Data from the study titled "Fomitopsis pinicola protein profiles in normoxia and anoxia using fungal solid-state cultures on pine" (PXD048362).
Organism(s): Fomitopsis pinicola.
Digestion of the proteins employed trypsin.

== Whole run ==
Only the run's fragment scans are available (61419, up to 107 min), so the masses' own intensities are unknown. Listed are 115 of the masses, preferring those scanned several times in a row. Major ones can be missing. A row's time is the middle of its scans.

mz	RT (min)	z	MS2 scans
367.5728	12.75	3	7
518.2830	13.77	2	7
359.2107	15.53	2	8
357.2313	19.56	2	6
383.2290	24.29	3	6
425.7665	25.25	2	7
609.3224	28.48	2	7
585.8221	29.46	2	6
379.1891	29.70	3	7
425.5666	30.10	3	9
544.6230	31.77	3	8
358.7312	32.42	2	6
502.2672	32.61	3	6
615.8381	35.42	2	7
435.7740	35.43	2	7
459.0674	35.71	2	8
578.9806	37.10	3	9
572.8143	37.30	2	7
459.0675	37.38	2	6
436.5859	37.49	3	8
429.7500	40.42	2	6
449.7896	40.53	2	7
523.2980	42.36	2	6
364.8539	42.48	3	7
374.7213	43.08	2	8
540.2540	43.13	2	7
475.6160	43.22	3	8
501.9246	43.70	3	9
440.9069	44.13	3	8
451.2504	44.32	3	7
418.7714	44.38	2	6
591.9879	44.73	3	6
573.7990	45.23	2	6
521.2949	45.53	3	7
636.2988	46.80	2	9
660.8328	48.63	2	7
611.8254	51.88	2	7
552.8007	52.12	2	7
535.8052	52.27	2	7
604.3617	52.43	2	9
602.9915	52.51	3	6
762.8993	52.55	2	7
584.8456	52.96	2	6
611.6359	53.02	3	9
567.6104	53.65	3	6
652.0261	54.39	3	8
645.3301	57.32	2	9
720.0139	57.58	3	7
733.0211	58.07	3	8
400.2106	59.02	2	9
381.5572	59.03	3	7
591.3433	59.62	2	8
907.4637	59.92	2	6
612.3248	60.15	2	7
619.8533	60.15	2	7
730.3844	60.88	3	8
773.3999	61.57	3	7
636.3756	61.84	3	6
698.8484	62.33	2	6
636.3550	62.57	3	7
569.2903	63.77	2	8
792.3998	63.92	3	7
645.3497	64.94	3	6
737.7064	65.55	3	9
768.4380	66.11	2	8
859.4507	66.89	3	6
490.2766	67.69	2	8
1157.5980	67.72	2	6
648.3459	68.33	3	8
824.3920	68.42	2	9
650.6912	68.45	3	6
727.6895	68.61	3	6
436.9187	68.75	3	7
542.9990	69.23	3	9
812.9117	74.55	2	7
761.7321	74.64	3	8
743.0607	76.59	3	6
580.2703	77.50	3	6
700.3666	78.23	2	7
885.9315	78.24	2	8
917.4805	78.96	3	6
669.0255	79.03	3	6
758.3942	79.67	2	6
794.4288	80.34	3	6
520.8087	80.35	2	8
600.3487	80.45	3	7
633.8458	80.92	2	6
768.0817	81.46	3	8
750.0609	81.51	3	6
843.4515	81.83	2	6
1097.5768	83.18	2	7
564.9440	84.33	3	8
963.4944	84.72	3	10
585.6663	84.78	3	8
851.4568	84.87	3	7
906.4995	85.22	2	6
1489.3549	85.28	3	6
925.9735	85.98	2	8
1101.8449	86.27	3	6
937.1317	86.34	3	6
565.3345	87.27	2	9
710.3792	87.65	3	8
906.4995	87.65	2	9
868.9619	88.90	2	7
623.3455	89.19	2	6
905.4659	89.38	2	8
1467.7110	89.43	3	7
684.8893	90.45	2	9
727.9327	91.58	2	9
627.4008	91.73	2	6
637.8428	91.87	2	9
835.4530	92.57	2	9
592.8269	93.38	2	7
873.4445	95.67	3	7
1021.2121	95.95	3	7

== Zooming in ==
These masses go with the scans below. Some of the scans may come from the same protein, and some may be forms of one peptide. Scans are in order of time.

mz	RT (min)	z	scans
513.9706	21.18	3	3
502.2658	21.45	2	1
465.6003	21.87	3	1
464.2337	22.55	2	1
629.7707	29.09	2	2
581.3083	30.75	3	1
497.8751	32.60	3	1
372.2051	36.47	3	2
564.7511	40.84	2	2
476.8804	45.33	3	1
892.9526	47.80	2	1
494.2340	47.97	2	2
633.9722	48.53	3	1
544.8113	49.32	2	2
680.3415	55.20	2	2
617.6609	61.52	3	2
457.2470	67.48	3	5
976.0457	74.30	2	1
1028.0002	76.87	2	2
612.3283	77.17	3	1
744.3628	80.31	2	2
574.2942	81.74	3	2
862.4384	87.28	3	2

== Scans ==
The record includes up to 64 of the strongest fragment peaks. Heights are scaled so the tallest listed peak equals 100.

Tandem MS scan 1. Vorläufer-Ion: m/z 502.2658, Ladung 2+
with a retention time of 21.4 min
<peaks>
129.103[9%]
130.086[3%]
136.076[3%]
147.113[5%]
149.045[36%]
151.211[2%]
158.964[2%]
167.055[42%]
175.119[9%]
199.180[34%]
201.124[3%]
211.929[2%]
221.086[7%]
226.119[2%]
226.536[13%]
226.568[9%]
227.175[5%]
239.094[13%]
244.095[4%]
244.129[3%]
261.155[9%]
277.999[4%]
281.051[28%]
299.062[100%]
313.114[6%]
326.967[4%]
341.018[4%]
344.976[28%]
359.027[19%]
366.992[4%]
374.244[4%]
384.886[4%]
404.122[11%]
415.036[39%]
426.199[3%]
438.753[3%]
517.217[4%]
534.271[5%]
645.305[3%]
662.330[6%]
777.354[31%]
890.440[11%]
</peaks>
Best candidate: IIDQC[Carbamidomethyl]LNK [99%]
From: NADH-quinone oxidoreductase subunit D domain-containing protein (FOMPIDRAFT_1014731, S8FQE8, Fomitopsis schrenkii)
Annotated peaks: 199.180 (a2), 777.354 (y6), 890.440 (y7), 404.122 (int. DQC[Carbamidomethyl]), 261.155 (y2), 129.103 (y1-H2O), 662.330 (y5), 227.175 (b2), 534.271 (y4), 147.113 (y1), 374.244 (y3), 645.305 (y5-NH3), 130.086 (y1-NH3), 244.129 (y2-NH3)

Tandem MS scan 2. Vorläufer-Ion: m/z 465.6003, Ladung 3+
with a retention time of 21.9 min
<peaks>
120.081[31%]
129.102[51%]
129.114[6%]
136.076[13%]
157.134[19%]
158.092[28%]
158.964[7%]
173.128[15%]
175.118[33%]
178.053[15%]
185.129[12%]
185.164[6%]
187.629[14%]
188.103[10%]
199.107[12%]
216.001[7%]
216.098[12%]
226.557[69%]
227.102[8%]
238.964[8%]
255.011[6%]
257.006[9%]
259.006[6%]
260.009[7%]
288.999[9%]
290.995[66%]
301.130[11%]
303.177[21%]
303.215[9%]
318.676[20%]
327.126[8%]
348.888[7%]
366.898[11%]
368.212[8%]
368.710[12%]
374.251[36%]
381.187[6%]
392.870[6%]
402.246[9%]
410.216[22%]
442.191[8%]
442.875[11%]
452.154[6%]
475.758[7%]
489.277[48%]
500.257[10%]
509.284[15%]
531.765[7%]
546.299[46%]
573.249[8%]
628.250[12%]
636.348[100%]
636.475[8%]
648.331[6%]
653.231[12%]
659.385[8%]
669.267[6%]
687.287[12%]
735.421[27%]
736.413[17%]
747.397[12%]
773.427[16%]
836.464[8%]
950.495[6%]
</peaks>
Best candidate: KSGHVINLGSVAGR [99%]
From: NAD-binding protein (FOMPIDRAFT_158881, S8ELN7, Fomitopsis schrenkii)
Annotated peaks: 489.277 (y5), 546.299 (y6), 175.118 (y1), 158.092 (y1-NH3), 410.216 (b4), 303.177 (y3), 736.413 (b7), 773.427 (y8), 509.284 (b5), 368.710 (b7 2+), 199.107 (b2-NH3), 402.246 (y4), 659.385 (y7), 129.114 (imm. R), 381.187 (int. SGHV)

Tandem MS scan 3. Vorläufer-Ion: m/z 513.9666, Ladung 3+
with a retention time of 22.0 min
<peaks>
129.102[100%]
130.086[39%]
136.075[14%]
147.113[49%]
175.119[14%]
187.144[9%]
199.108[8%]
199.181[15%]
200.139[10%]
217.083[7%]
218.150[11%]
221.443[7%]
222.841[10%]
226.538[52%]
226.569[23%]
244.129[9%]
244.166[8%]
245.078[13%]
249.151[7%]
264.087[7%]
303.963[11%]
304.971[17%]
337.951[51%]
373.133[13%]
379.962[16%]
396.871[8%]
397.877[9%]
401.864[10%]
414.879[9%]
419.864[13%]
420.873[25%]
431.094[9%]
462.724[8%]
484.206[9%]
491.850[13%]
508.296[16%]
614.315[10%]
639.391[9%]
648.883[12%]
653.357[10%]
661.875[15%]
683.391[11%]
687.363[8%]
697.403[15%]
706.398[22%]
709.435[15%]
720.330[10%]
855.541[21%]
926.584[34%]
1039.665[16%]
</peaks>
Best candidate: KDEQLATIRPVAAK [99%]
From: protein disulfide-isomerase (FOMPIDRAFT_1022334, S8EKF3, Fomitopsis schrenkii)
Annotated peaks: 129.102 (y1-H2O), 147.113 (y1), 130.086 (y1-NH3), 926.584 (y9), 706.398 (y13 2+), 855.541 (y8), 508.296 (precursor-NH3 3+), 1039.665 (y10), 697.403 (b13 2+), 661.875 (b12 2+), 373.133 (int. DEQ), 648.883 (y12 2+), 218.150 (y2), 614.315 (b5), 200.139 (y2-H2O), 653.357 (b12-NH3 2+), 484.206 (b4-NH3), 244.129 (b2)

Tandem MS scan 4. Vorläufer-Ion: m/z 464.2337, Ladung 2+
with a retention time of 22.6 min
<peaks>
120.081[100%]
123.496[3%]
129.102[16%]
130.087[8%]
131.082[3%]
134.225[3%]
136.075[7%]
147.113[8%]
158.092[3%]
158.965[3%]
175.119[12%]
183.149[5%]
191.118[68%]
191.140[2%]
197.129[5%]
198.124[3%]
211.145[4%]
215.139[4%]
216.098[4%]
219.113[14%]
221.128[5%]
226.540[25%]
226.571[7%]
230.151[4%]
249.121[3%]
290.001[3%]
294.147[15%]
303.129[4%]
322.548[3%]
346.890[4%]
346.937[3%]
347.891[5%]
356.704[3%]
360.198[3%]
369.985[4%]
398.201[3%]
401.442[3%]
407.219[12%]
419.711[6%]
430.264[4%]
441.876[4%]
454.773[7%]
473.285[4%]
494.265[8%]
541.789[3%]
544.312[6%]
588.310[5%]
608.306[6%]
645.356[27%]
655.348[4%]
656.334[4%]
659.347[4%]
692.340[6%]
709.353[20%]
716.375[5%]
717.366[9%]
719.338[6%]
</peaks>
Best candidate: AFTNSLM[Oxidation]K [99%]
From: NAD-binding protein (FOMPIDRAFT_158881, S8ELN7, Fomitopsis schrenkii)
Annotated peaks: 120.081 (imm. F), 191.118 (a2), 645.356 (y6-CH4SO), 709.353 (y6), 129.102 (y1-H2O), 294.147 (y2), 219.113 (b2), 494.265 (y4), 130.087 (y1-NH3), 147.113 (y1), 544.312 (y5-CH4SO), 419.711 (y7-H2O 2+), 608.306 (y5), 221.128 (int. FT-CO), 303.129 (int. TNS), 216.098 (int. TN), 230.151 (y2-CH4SO), 430.264 (y4-CH4SO), 249.121 (int. FT)

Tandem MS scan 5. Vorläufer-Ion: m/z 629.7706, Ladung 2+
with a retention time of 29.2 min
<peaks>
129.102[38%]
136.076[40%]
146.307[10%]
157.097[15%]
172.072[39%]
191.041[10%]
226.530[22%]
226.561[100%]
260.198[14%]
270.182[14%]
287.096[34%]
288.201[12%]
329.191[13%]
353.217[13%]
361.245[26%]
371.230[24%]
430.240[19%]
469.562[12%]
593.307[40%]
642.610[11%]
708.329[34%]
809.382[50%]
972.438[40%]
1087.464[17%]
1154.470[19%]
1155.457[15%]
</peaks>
Best candidate: NGDYTDYTGPR [99%]
From: protein disulfide-isomerase (FOMPIDRAFT_1022334, S8EKF3, Fomitopsis schrenkii)
Annotated peaks: 809.382 (y7), 136.076 (imm. Y), 972.438 (y8), 593.307 (y5), 172.072 (b2), 708.329 (y6), 287.096 (b3), 430.240 (y4), 1087.464 (y9), 329.191 (y3)

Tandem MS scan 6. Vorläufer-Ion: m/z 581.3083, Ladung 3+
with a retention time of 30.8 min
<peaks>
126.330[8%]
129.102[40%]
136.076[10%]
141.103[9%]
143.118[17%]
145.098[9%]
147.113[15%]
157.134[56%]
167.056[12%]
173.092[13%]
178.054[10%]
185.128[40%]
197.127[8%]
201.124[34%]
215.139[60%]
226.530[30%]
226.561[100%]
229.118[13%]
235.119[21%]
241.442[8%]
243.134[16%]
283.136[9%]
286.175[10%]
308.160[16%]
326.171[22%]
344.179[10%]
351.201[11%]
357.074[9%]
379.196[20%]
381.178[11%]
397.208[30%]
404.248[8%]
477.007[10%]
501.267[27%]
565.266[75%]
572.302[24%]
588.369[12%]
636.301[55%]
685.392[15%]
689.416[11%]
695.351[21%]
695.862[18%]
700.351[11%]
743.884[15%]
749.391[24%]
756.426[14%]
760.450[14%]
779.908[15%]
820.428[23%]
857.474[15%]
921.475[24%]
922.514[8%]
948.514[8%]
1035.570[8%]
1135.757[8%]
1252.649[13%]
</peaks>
Best candidate: ALAPHYEEAATALKEK [99%]
From: protein disulfide-isomerase (FOMPIDRAFT_1022334, S8EKF3, Fomitopsis schrenkii)
Annotated peaks: 157.134 (a2), 129.102 (y1-H2O), 185.128 (b2), 695.351 (y12 2+), 147.113 (y1), 743.884 (y13 2+), 760.450 (y7), 1252.649 (y11), 588.369 (y5), 689.416 (y6), 136.076 (imm. Y), 286.175 (y5-NH3 2+), 404.248 (y3)

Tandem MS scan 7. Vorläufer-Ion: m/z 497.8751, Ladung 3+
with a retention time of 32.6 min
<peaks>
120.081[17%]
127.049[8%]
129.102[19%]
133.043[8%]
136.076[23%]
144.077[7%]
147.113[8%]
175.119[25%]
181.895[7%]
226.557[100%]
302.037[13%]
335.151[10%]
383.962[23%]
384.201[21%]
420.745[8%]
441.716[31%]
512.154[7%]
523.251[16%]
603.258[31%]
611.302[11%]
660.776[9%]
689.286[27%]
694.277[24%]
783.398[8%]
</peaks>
Best candidate: NGDC[Carbamidomethyl]YDRYLC[Carbamidomethyl]R [99%]
From: NADH-quinone oxidoreductase subunit D domain-containing protein (FOMPIDRAFT_1014731, S8FQE8, Fomitopsis schrenkii)
Annotated peaks: 441.716 (y6 2+), 603.258 (y8 2+), 689.286 (y10 2+), 175.119 (y1), 136.076 (imm. Y), 384.201 (y5 2+), 523.251 (y7 2+), 611.302 (y4), 335.151 (y2), 660.776 (y9 2+), 133.043 (imm. C(cam)), 144.077 (a2)

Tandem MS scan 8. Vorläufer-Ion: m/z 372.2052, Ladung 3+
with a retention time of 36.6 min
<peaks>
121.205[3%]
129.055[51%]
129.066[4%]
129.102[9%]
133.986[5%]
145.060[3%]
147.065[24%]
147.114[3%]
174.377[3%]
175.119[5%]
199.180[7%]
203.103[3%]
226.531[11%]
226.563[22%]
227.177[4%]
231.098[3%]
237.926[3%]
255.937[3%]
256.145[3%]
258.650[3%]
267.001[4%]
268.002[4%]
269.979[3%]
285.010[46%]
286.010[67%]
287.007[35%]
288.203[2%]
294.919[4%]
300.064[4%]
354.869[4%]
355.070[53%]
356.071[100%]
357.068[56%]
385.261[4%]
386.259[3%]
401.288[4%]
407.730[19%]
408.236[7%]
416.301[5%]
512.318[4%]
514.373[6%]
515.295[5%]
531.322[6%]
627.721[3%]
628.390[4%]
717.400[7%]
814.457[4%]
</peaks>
Best candidate: GSGVPWDIRK [90%]
From: NADH-quinone oxidoreductase subunit D domain-containing protein (FOMPIDRAFT_1014731, S8FQE8, Fomitopsis schrenkii)
Annotated peaks: 407.730 (y6 2+), 129.102 (y1-H2O), 717.400 (y5), 531.322 (y4), 416.301 (y3), 814.457 (y6), 147.114 (y1), 145.060 (b2)

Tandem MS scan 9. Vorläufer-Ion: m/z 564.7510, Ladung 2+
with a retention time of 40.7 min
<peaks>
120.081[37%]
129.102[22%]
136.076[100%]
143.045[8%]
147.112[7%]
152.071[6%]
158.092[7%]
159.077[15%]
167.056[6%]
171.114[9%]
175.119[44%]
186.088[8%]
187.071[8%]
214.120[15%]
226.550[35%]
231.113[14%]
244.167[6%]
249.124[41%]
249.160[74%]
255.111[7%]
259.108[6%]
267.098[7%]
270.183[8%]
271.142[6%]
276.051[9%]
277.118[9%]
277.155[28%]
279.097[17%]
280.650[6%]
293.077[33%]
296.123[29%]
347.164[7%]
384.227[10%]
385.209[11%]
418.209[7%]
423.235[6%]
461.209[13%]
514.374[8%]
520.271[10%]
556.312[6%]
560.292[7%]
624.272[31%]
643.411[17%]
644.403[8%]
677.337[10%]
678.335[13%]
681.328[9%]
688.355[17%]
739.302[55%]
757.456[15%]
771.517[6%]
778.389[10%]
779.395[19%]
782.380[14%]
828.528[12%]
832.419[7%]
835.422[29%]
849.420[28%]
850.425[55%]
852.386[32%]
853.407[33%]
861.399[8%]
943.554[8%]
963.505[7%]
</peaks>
Best candidate: EFIDYNGDR [99%]
From: protein disulfide-isomerase (FOMPIDRAFT_1022334, S8EKF3, Fomitopsis schrenkii)
Annotated peaks: 136.076 (imm. Y), 739.302 (y6), 175.119 (y1), 249.124 (a2), 120.081 (imm. F), 852.386 (y7), 624.272 (y5), 231.113 (y4 2+), 461.209 (y4), 277.118 (b2), 347.164 (y3), 158.092 (y1-NH3), 259.108 (b2-H2O)

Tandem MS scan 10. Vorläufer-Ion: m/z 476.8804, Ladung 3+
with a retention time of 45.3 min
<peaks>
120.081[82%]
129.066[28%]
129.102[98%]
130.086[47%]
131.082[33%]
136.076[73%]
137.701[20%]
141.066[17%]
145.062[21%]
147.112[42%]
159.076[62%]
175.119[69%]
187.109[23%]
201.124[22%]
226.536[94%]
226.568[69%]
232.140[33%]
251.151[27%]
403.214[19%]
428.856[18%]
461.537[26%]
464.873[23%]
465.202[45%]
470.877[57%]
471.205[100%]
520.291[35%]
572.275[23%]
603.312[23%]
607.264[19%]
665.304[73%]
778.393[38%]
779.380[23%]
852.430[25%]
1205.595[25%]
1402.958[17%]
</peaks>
Best candidate: unknown

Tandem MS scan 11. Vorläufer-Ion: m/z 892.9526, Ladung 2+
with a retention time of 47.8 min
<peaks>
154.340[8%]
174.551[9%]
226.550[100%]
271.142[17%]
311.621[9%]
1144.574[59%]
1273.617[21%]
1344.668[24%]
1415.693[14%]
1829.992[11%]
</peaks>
Best candidate: AAQVAAEPGEQIATIC[Carbamidomethyl]R [90%]
From: Peroxisomal biogenesis factor 11 (FOMPIDRAFT_1027978, S8FSM3, Fomitopsis schrenkii)
Annotated peaks: 1144.574 (y10), 1344.668 (y12), 1273.617 (y11), 271.142 (b3), 1415.693 (y13)

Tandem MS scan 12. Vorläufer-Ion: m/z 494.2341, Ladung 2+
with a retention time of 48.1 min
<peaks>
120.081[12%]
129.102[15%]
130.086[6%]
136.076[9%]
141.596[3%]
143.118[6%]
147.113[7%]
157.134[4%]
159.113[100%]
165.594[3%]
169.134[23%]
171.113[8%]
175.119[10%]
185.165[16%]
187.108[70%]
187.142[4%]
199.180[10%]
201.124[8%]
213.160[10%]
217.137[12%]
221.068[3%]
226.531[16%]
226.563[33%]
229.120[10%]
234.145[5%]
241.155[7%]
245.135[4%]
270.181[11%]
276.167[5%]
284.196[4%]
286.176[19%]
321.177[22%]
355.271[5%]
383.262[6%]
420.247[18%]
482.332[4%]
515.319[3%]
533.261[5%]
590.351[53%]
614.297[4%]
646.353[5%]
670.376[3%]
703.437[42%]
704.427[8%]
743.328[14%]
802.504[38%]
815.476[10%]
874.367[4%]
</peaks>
Best candidate: LMEFYER [90%]
From: NADH-quinone oxidoreductase subunit D domain-containing protein (FOMPIDRAFT_1014731, S8FQE8, Fomitopsis schrenkii)
Annotated peaks: 743.328 (y5), 217.137 (a2), 120.081 (imm. F), 175.119 (y1), 136.076 (imm. Y), 614.297 (y4), 874.367 (y6), 245.135 (b2)
Further peaks fit a co-eluting peptide: SVVLGIVSSK (2+, m/z 494.81): 147.113 (y1), 187.108 (b2), 234.145 (y2), 286.176 (b3), 321.177 (y3), 420.247 (y4), 590.351 (y6), 703.437 (y7), 802.504 (y8)

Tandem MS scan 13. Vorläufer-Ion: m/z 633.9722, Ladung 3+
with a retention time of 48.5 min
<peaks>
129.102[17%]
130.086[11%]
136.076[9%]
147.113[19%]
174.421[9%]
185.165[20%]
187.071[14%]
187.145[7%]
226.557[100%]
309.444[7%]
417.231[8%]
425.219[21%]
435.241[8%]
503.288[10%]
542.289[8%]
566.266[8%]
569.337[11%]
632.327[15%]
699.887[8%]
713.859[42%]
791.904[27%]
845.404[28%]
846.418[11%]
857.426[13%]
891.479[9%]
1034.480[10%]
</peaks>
Best candidate: GEMGVYLVSDGSNRPYR [90%]
From: NADH-quinone oxidoreductase subunit D domain-containing protein (FOMPIDRAFT_1014731, S8FQE8, Fomitopsis schrenkii)
Annotated peaks: 713.859 (y12 2+), 791.904 (y14 2+), 425.219 (y7 2+), 632.327 (y11 2+), 187.071 (b2), 857.426 (y15 2+), 1034.480 (y9-NH3), 136.076 (imm. Y), 435.241 (y3)

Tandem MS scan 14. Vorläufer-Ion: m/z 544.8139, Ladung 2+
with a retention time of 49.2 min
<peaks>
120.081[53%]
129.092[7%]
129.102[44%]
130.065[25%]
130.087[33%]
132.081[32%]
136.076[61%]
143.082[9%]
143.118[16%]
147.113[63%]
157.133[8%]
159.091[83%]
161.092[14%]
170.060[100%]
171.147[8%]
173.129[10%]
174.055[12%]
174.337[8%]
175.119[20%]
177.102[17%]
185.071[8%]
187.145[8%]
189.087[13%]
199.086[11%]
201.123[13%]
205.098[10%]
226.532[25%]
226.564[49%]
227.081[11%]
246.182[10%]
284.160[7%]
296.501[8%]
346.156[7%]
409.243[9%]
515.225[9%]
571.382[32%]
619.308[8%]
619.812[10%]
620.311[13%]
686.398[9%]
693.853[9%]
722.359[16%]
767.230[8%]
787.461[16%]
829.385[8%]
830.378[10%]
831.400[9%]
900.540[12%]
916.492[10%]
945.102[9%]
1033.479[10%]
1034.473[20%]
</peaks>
Best candidate: STLTDPTLLK [99%]
From: UBX domain-containing protein (FOMPIDRAFT_110679, S8FFG2, Fomitopsis schrenkii)
Annotated peaks: 147.113 (y1), 129.102 (y1-H2O), 130.087 (y1-NH3), 571.382 (y5), 787.461 (y7), 161.092 (a2), 189.087 (b2), 900.540 (y8), 284.160 (b3-H2O)

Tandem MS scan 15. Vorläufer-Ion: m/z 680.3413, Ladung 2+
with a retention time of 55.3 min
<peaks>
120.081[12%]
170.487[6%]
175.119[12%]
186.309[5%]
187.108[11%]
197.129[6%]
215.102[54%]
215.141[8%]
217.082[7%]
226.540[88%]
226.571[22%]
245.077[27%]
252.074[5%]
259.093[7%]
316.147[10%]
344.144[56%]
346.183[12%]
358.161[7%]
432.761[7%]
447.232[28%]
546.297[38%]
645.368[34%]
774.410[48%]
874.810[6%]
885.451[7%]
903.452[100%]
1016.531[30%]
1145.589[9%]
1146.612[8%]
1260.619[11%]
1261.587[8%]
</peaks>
Best candidate: VDEIEEVVTGNR [99%]
From: NADH-quinone oxidoreductase subunit D domain-containing protein (FOMPIDRAFT_1014731, S8FQE8, Fomitopsis schrenkii)
Annotated peaks: 903.452 (y8), 344.144 (b3), 215.102 (b2), 774.410 (y7), 546.297 (y5), 645.368 (y6), 1016.531 (y9), 447.232 (y4), 245.077 (int. DE), 175.119 (y1), 346.183 (y3), 1260.619 (y11), 187.108 (a2), 316.147 (a3), 1145.589 (y10), 259.093 (int. EE), 358.161 (int. DEI), 885.451 (y8-H2O), 217.082 (int. DE-CO)

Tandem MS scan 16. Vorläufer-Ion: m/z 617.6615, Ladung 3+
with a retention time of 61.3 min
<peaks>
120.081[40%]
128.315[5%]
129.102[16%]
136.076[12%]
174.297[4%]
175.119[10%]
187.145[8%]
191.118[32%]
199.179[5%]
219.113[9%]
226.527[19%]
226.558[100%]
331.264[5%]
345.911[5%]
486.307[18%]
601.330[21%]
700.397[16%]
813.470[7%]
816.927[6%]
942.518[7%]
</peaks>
Best candidate: AFTNSLM[Oxidation]KELVDTPIR [75%]; else AFTNSLM[Oxidation]KEIVDTPIR [15%]
From: NAD-binding protein (FOMPIDRAFT_158881, S8ELN7, Fomitopsis schrenkii)
Annotated peaks, assuming the first: 120.081 (imm. F), 191.118 (a2), 601.330 (y5), 486.307 (y4), 700.397 (y6), 175.119 (y1), 219.113 (b2), 813.470 (y7), 942.518 (y8), 816.927 (y14 2+)

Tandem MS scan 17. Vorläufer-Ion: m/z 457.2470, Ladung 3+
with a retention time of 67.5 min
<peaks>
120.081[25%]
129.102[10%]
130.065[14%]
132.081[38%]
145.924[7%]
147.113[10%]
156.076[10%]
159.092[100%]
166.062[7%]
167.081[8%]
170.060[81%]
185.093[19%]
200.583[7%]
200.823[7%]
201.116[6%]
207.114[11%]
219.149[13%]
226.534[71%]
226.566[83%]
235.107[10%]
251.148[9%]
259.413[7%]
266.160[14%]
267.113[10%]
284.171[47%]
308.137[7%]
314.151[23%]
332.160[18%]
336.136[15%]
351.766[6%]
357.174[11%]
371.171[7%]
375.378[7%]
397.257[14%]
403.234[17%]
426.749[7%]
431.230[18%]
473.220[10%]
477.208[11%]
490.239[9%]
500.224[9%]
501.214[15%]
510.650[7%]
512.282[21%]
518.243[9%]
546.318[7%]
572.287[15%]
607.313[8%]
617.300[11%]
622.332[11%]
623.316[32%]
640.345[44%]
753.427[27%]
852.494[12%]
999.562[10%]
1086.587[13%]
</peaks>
Best candidate: WPSFVIQDIHK [99%]
From: protein disulfide-isomerase (FOMPIDRAFT_1022334, S8EKF3, Fomitopsis schrenkii)
Annotated peaks: 159.092 (imm. W), 284.171 (y2), 640.345 (y5), 623.316 (y5-NH3), 753.427 (y6), 120.081 (imm. F), 314.151 (int. PSF-H2O), 512.282 (y4), 431.230 (int. PSFV), 332.160 (int. PSF), 266.160 (y2-H2O), 397.257 (y3), 1086.587 (y9), 852.494 (y7), 357.174 (int. IQD), 622.332 (y5-H2O), 617.300 (b5), 147.113 (y1), 129.102 (y1-H2O), 999.562 (y8), 500.224 (b4-H2O), 518.243 (b4), 371.171 (b3), 426.749 (y7 2+)

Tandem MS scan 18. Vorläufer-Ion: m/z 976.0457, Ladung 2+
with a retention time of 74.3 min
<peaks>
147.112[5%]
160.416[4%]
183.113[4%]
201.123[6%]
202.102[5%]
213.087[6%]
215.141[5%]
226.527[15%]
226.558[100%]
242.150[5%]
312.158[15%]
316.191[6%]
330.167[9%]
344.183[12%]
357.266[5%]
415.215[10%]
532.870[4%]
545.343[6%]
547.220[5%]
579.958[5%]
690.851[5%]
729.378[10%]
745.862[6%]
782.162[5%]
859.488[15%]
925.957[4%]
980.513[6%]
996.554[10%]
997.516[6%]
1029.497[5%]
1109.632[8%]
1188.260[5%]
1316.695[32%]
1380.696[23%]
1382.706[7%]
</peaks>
Best candidate: [Acetyl]-STIASQVILHPTVSQSLK [90%]
From: Peroxisomal biogenesis factor 11 (FOMPIDRAFT_1027978, S8FSM3, Fomitopsis schrenkii)
Annotated peaks: 859.488 (y8), 344.183 (b3), 729.378 (b7), 996.554 (y9), 415.215 (b4), 1109.632 (y10), 213.087 (b2-H2O), 316.191 (a3), 147.112 (y1)

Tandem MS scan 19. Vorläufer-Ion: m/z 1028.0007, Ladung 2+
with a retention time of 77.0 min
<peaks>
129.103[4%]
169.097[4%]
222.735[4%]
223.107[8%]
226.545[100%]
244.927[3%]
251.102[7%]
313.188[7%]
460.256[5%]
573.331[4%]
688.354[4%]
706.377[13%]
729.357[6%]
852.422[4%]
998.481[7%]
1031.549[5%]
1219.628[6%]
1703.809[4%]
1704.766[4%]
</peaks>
Best candidate: unassigned

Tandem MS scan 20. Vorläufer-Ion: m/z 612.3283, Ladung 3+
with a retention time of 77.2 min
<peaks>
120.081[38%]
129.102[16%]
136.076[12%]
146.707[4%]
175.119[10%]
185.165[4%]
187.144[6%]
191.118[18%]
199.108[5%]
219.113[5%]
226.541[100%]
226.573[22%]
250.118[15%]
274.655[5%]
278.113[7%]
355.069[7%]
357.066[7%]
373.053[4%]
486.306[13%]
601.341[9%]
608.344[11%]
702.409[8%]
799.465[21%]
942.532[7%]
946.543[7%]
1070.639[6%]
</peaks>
Best candidate: AFTNSLMKELVDTPIR [75%]; else AFTNSLMKEIVDTPIR [15%]
From: NAD-binding protein (FOMPIDRAFT_158881, S8ELN7, Fomitopsis schrenkii)
Annotated peaks, assuming the first: 120.081 (imm. F), 191.118 (a2), 486.306 (y4), 175.119 (y1), 601.341 (y5), 942.532 (y8), 1070.639 (y9), 219.113 (b2)

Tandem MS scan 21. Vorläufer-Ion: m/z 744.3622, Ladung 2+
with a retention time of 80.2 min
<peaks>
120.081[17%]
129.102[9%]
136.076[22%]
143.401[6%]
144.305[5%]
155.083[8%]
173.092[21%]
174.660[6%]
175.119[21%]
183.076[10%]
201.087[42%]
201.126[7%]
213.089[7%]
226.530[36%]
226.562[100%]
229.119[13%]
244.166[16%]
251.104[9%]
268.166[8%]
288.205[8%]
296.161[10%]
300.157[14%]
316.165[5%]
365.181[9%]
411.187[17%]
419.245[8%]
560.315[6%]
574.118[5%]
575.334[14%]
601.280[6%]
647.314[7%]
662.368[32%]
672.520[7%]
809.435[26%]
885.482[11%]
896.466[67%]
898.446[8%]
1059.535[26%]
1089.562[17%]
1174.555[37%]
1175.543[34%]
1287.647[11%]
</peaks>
Best candidate: EALDYSFSGVMLR [99%]
From: NADH-quinone oxidoreductase subunit D domain-containing protein (FOMPIDRAFT_1014731, S8FQE8, Fomitopsis schrenkii)
Annotated peaks: 896.466 (y8), 201.087 (b2), 1174.555 (y10), 662.368 (y6), 809.435 (y7), 1059.535 (y9), 136.076 (imm. Y), 175.119 (y1), 173.092 (a2), 120.081 (imm. F), 411.187 (b4-H2O), 300.157 (int. ALD), 575.334 (y5), 229.119 (int. LD), 1287.647 (y11), 183.076 (b2-H2O), 296.161 (b3-H2O), 251.104 (int. YS), 419.245 (y3), 288.205 (y2), 201.126 (int. LD-CO)

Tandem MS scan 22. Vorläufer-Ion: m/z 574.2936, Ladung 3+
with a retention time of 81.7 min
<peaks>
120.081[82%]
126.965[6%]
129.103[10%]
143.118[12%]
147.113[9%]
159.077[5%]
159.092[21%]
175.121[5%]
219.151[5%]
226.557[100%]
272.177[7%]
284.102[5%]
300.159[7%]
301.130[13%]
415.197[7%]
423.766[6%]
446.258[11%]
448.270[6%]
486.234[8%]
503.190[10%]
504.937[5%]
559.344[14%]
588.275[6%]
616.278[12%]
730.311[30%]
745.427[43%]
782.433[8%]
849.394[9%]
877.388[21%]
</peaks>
Best candidate: YHSDINFVWIDAIK [99%]
From: protein disulfide-isomerase (FOMPIDRAFT_1022334, S8EKF3, Fomitopsis schrenkii)
Annotated peaks: 120.081 (imm. F), 745.427 (y6), 730.311 (b6), 877.388 (b7), 159.092 (imm. W), 559.344 (y5), 301.130 (b2), 616.278 (b5), 446.258 (y4), 503.190 (b4), 129.103 (y1-H2O), 147.113 (y1), 849.394 (a7), 486.234 (int. WIDA), 415.197 (int. WID), 588.275 (a5)

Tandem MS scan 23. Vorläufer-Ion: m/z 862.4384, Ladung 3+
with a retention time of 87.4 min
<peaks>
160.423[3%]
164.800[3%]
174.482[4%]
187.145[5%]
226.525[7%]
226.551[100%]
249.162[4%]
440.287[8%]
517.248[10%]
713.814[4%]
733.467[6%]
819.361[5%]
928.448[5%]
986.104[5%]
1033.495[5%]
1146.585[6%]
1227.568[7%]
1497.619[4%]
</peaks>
Best candidate: IPQDLHDVDILVNNAGFVYGTER [60%]
From: NAD-binding protein (FOMPIDRAFT_158881, S8ELN7, Fomitopsis schrenkii), if the peptide is right
Annotated peaks: 517.248 (b9 2+), 1227.568 (y11), 1146.585 (b10), 1033.495 (b9), 928.448 (y8)

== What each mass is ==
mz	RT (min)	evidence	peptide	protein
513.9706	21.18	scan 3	KDEQLATIRPVAAK	protein disulfide-isomerase (S8EKF3)
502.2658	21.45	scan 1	IIDQC[Carbamidomethyl]LNK	NADH-quinone oxidoreductase subunit D domain-containing protein (S8FQE8)
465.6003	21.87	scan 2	KSGHVINLGSVAGR	NAD-binding protein (S8ELN7)
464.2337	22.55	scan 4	AFTNSLM[Oxidation]K	NAD-binding protein (S8ELN7)
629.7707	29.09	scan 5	NGDYTDYTGPR	protein disulfide-isomerase (S8EKF3)
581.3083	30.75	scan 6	ALAPHYEEAATALKEK	protein disulfide-isomerase (S8EKF3)
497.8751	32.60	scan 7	NGDC[Carbamidomethyl]YDRYLC[Carbamidomethyl]R	NADH-quinone oxidoreductase subunit D domain-containing protein (S8FQE8)
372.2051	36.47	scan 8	GSGVPWDIRK	NADH-quinone oxidoreductase subunit D domain-containing protein (S8FQE8)
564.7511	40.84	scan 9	EFIDYNGDR	protein disulfide-isomerase (S8EKF3)
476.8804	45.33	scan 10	unassigned	-
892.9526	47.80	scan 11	AAQVAAEPGEQIATIC[Carbamidomethyl]R	Peroxisomal biogenesis factor 11 (S8FSM3)
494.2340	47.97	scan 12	LMEFYER	NADH-quinone oxidoreductase subunit D domain-containing protein (S8FQE8)
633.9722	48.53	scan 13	GEMGVYLVSDGSNRPYR	NADH-quinone oxidoreductase subunit D domain-containing protein (S8FQE8)
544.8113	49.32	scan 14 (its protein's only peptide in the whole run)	STLTDPTLLK	UBX domain-containing protein (S8FFG2) (rests on one peptide)
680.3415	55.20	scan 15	VDEIEEVVTGNR	NADH-quinone oxidoreductase subunit D domain-containing protein (S8FQE8)
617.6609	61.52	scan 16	AFTNSLM[Oxidation]KELVDTPIR (I or L uncertain)	NAD-binding protein (S8ELN7)
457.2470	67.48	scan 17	WPSFVIQDIHK	protein disulfide-isomerase (S8EKF3)
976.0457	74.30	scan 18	[Acetyl]-STIASQVILHPTVSQSLK	Peroxisomal biogenesis factor 11 (S8FSM3)
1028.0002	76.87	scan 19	unassigned	-
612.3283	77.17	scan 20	AFTNSLMKELVDTPIR (I or L uncertain)	NAD-binding protein (S8ELN7)
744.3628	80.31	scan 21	EALDYSFSGVMLR	NADH-quinone oxidoreductase subunit D domain-containing protein (S8FQE8)
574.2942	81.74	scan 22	YHSDINFVWIDAIK	protein disulfide-isomerase (S8EKF3)
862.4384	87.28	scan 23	IPQDLHDVDILVNNAGFVYGTER (uncertain)	NAD-binding protein (S8ELN7), if the peptide is right

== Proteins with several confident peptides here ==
- Scans 1, 7, 8, 12, 13, 15 and 21: 7 peptides of NADH-quinone oxidoreductase subunit D domain-containing protein (FOMPIDRAFT_1014731, S8FQE8, Fomitopsis schrenkii). These scans cover residues 215-221, 260-271, 287-309, 328-338, 348-355 and 410-426 of its 468 residues.
- Scans 2, 4, 16 and 20: 3 peptides of NAD-binding protein (FOMPIDRAFT_158881, S8ELN7, Fomitopsis schrenkii). These scans cover residues 176-189 and 207-222 of its 299 residues. Scan 23 may belong here too.
- Scans 3, 5, 6, 9, 17 and 22: 6 peptides of protein disulfide-isomerase (FOMPIDRAFT_1022334, S8EKF3, Fomitopsis schrenkii). These scans cover residues 57-72, 104-114, 264-291, 306-316 and 449-457 of its 500 residues.
- Scans 11 and 18: 2 peptides of Peroxisomal biogenesis factor 11 (FOMPIDRAFT_1027978, S8FSM3, Fomitopsis schrenkii). These scans cover residues 2-19 and 86-102 of its 245 residues.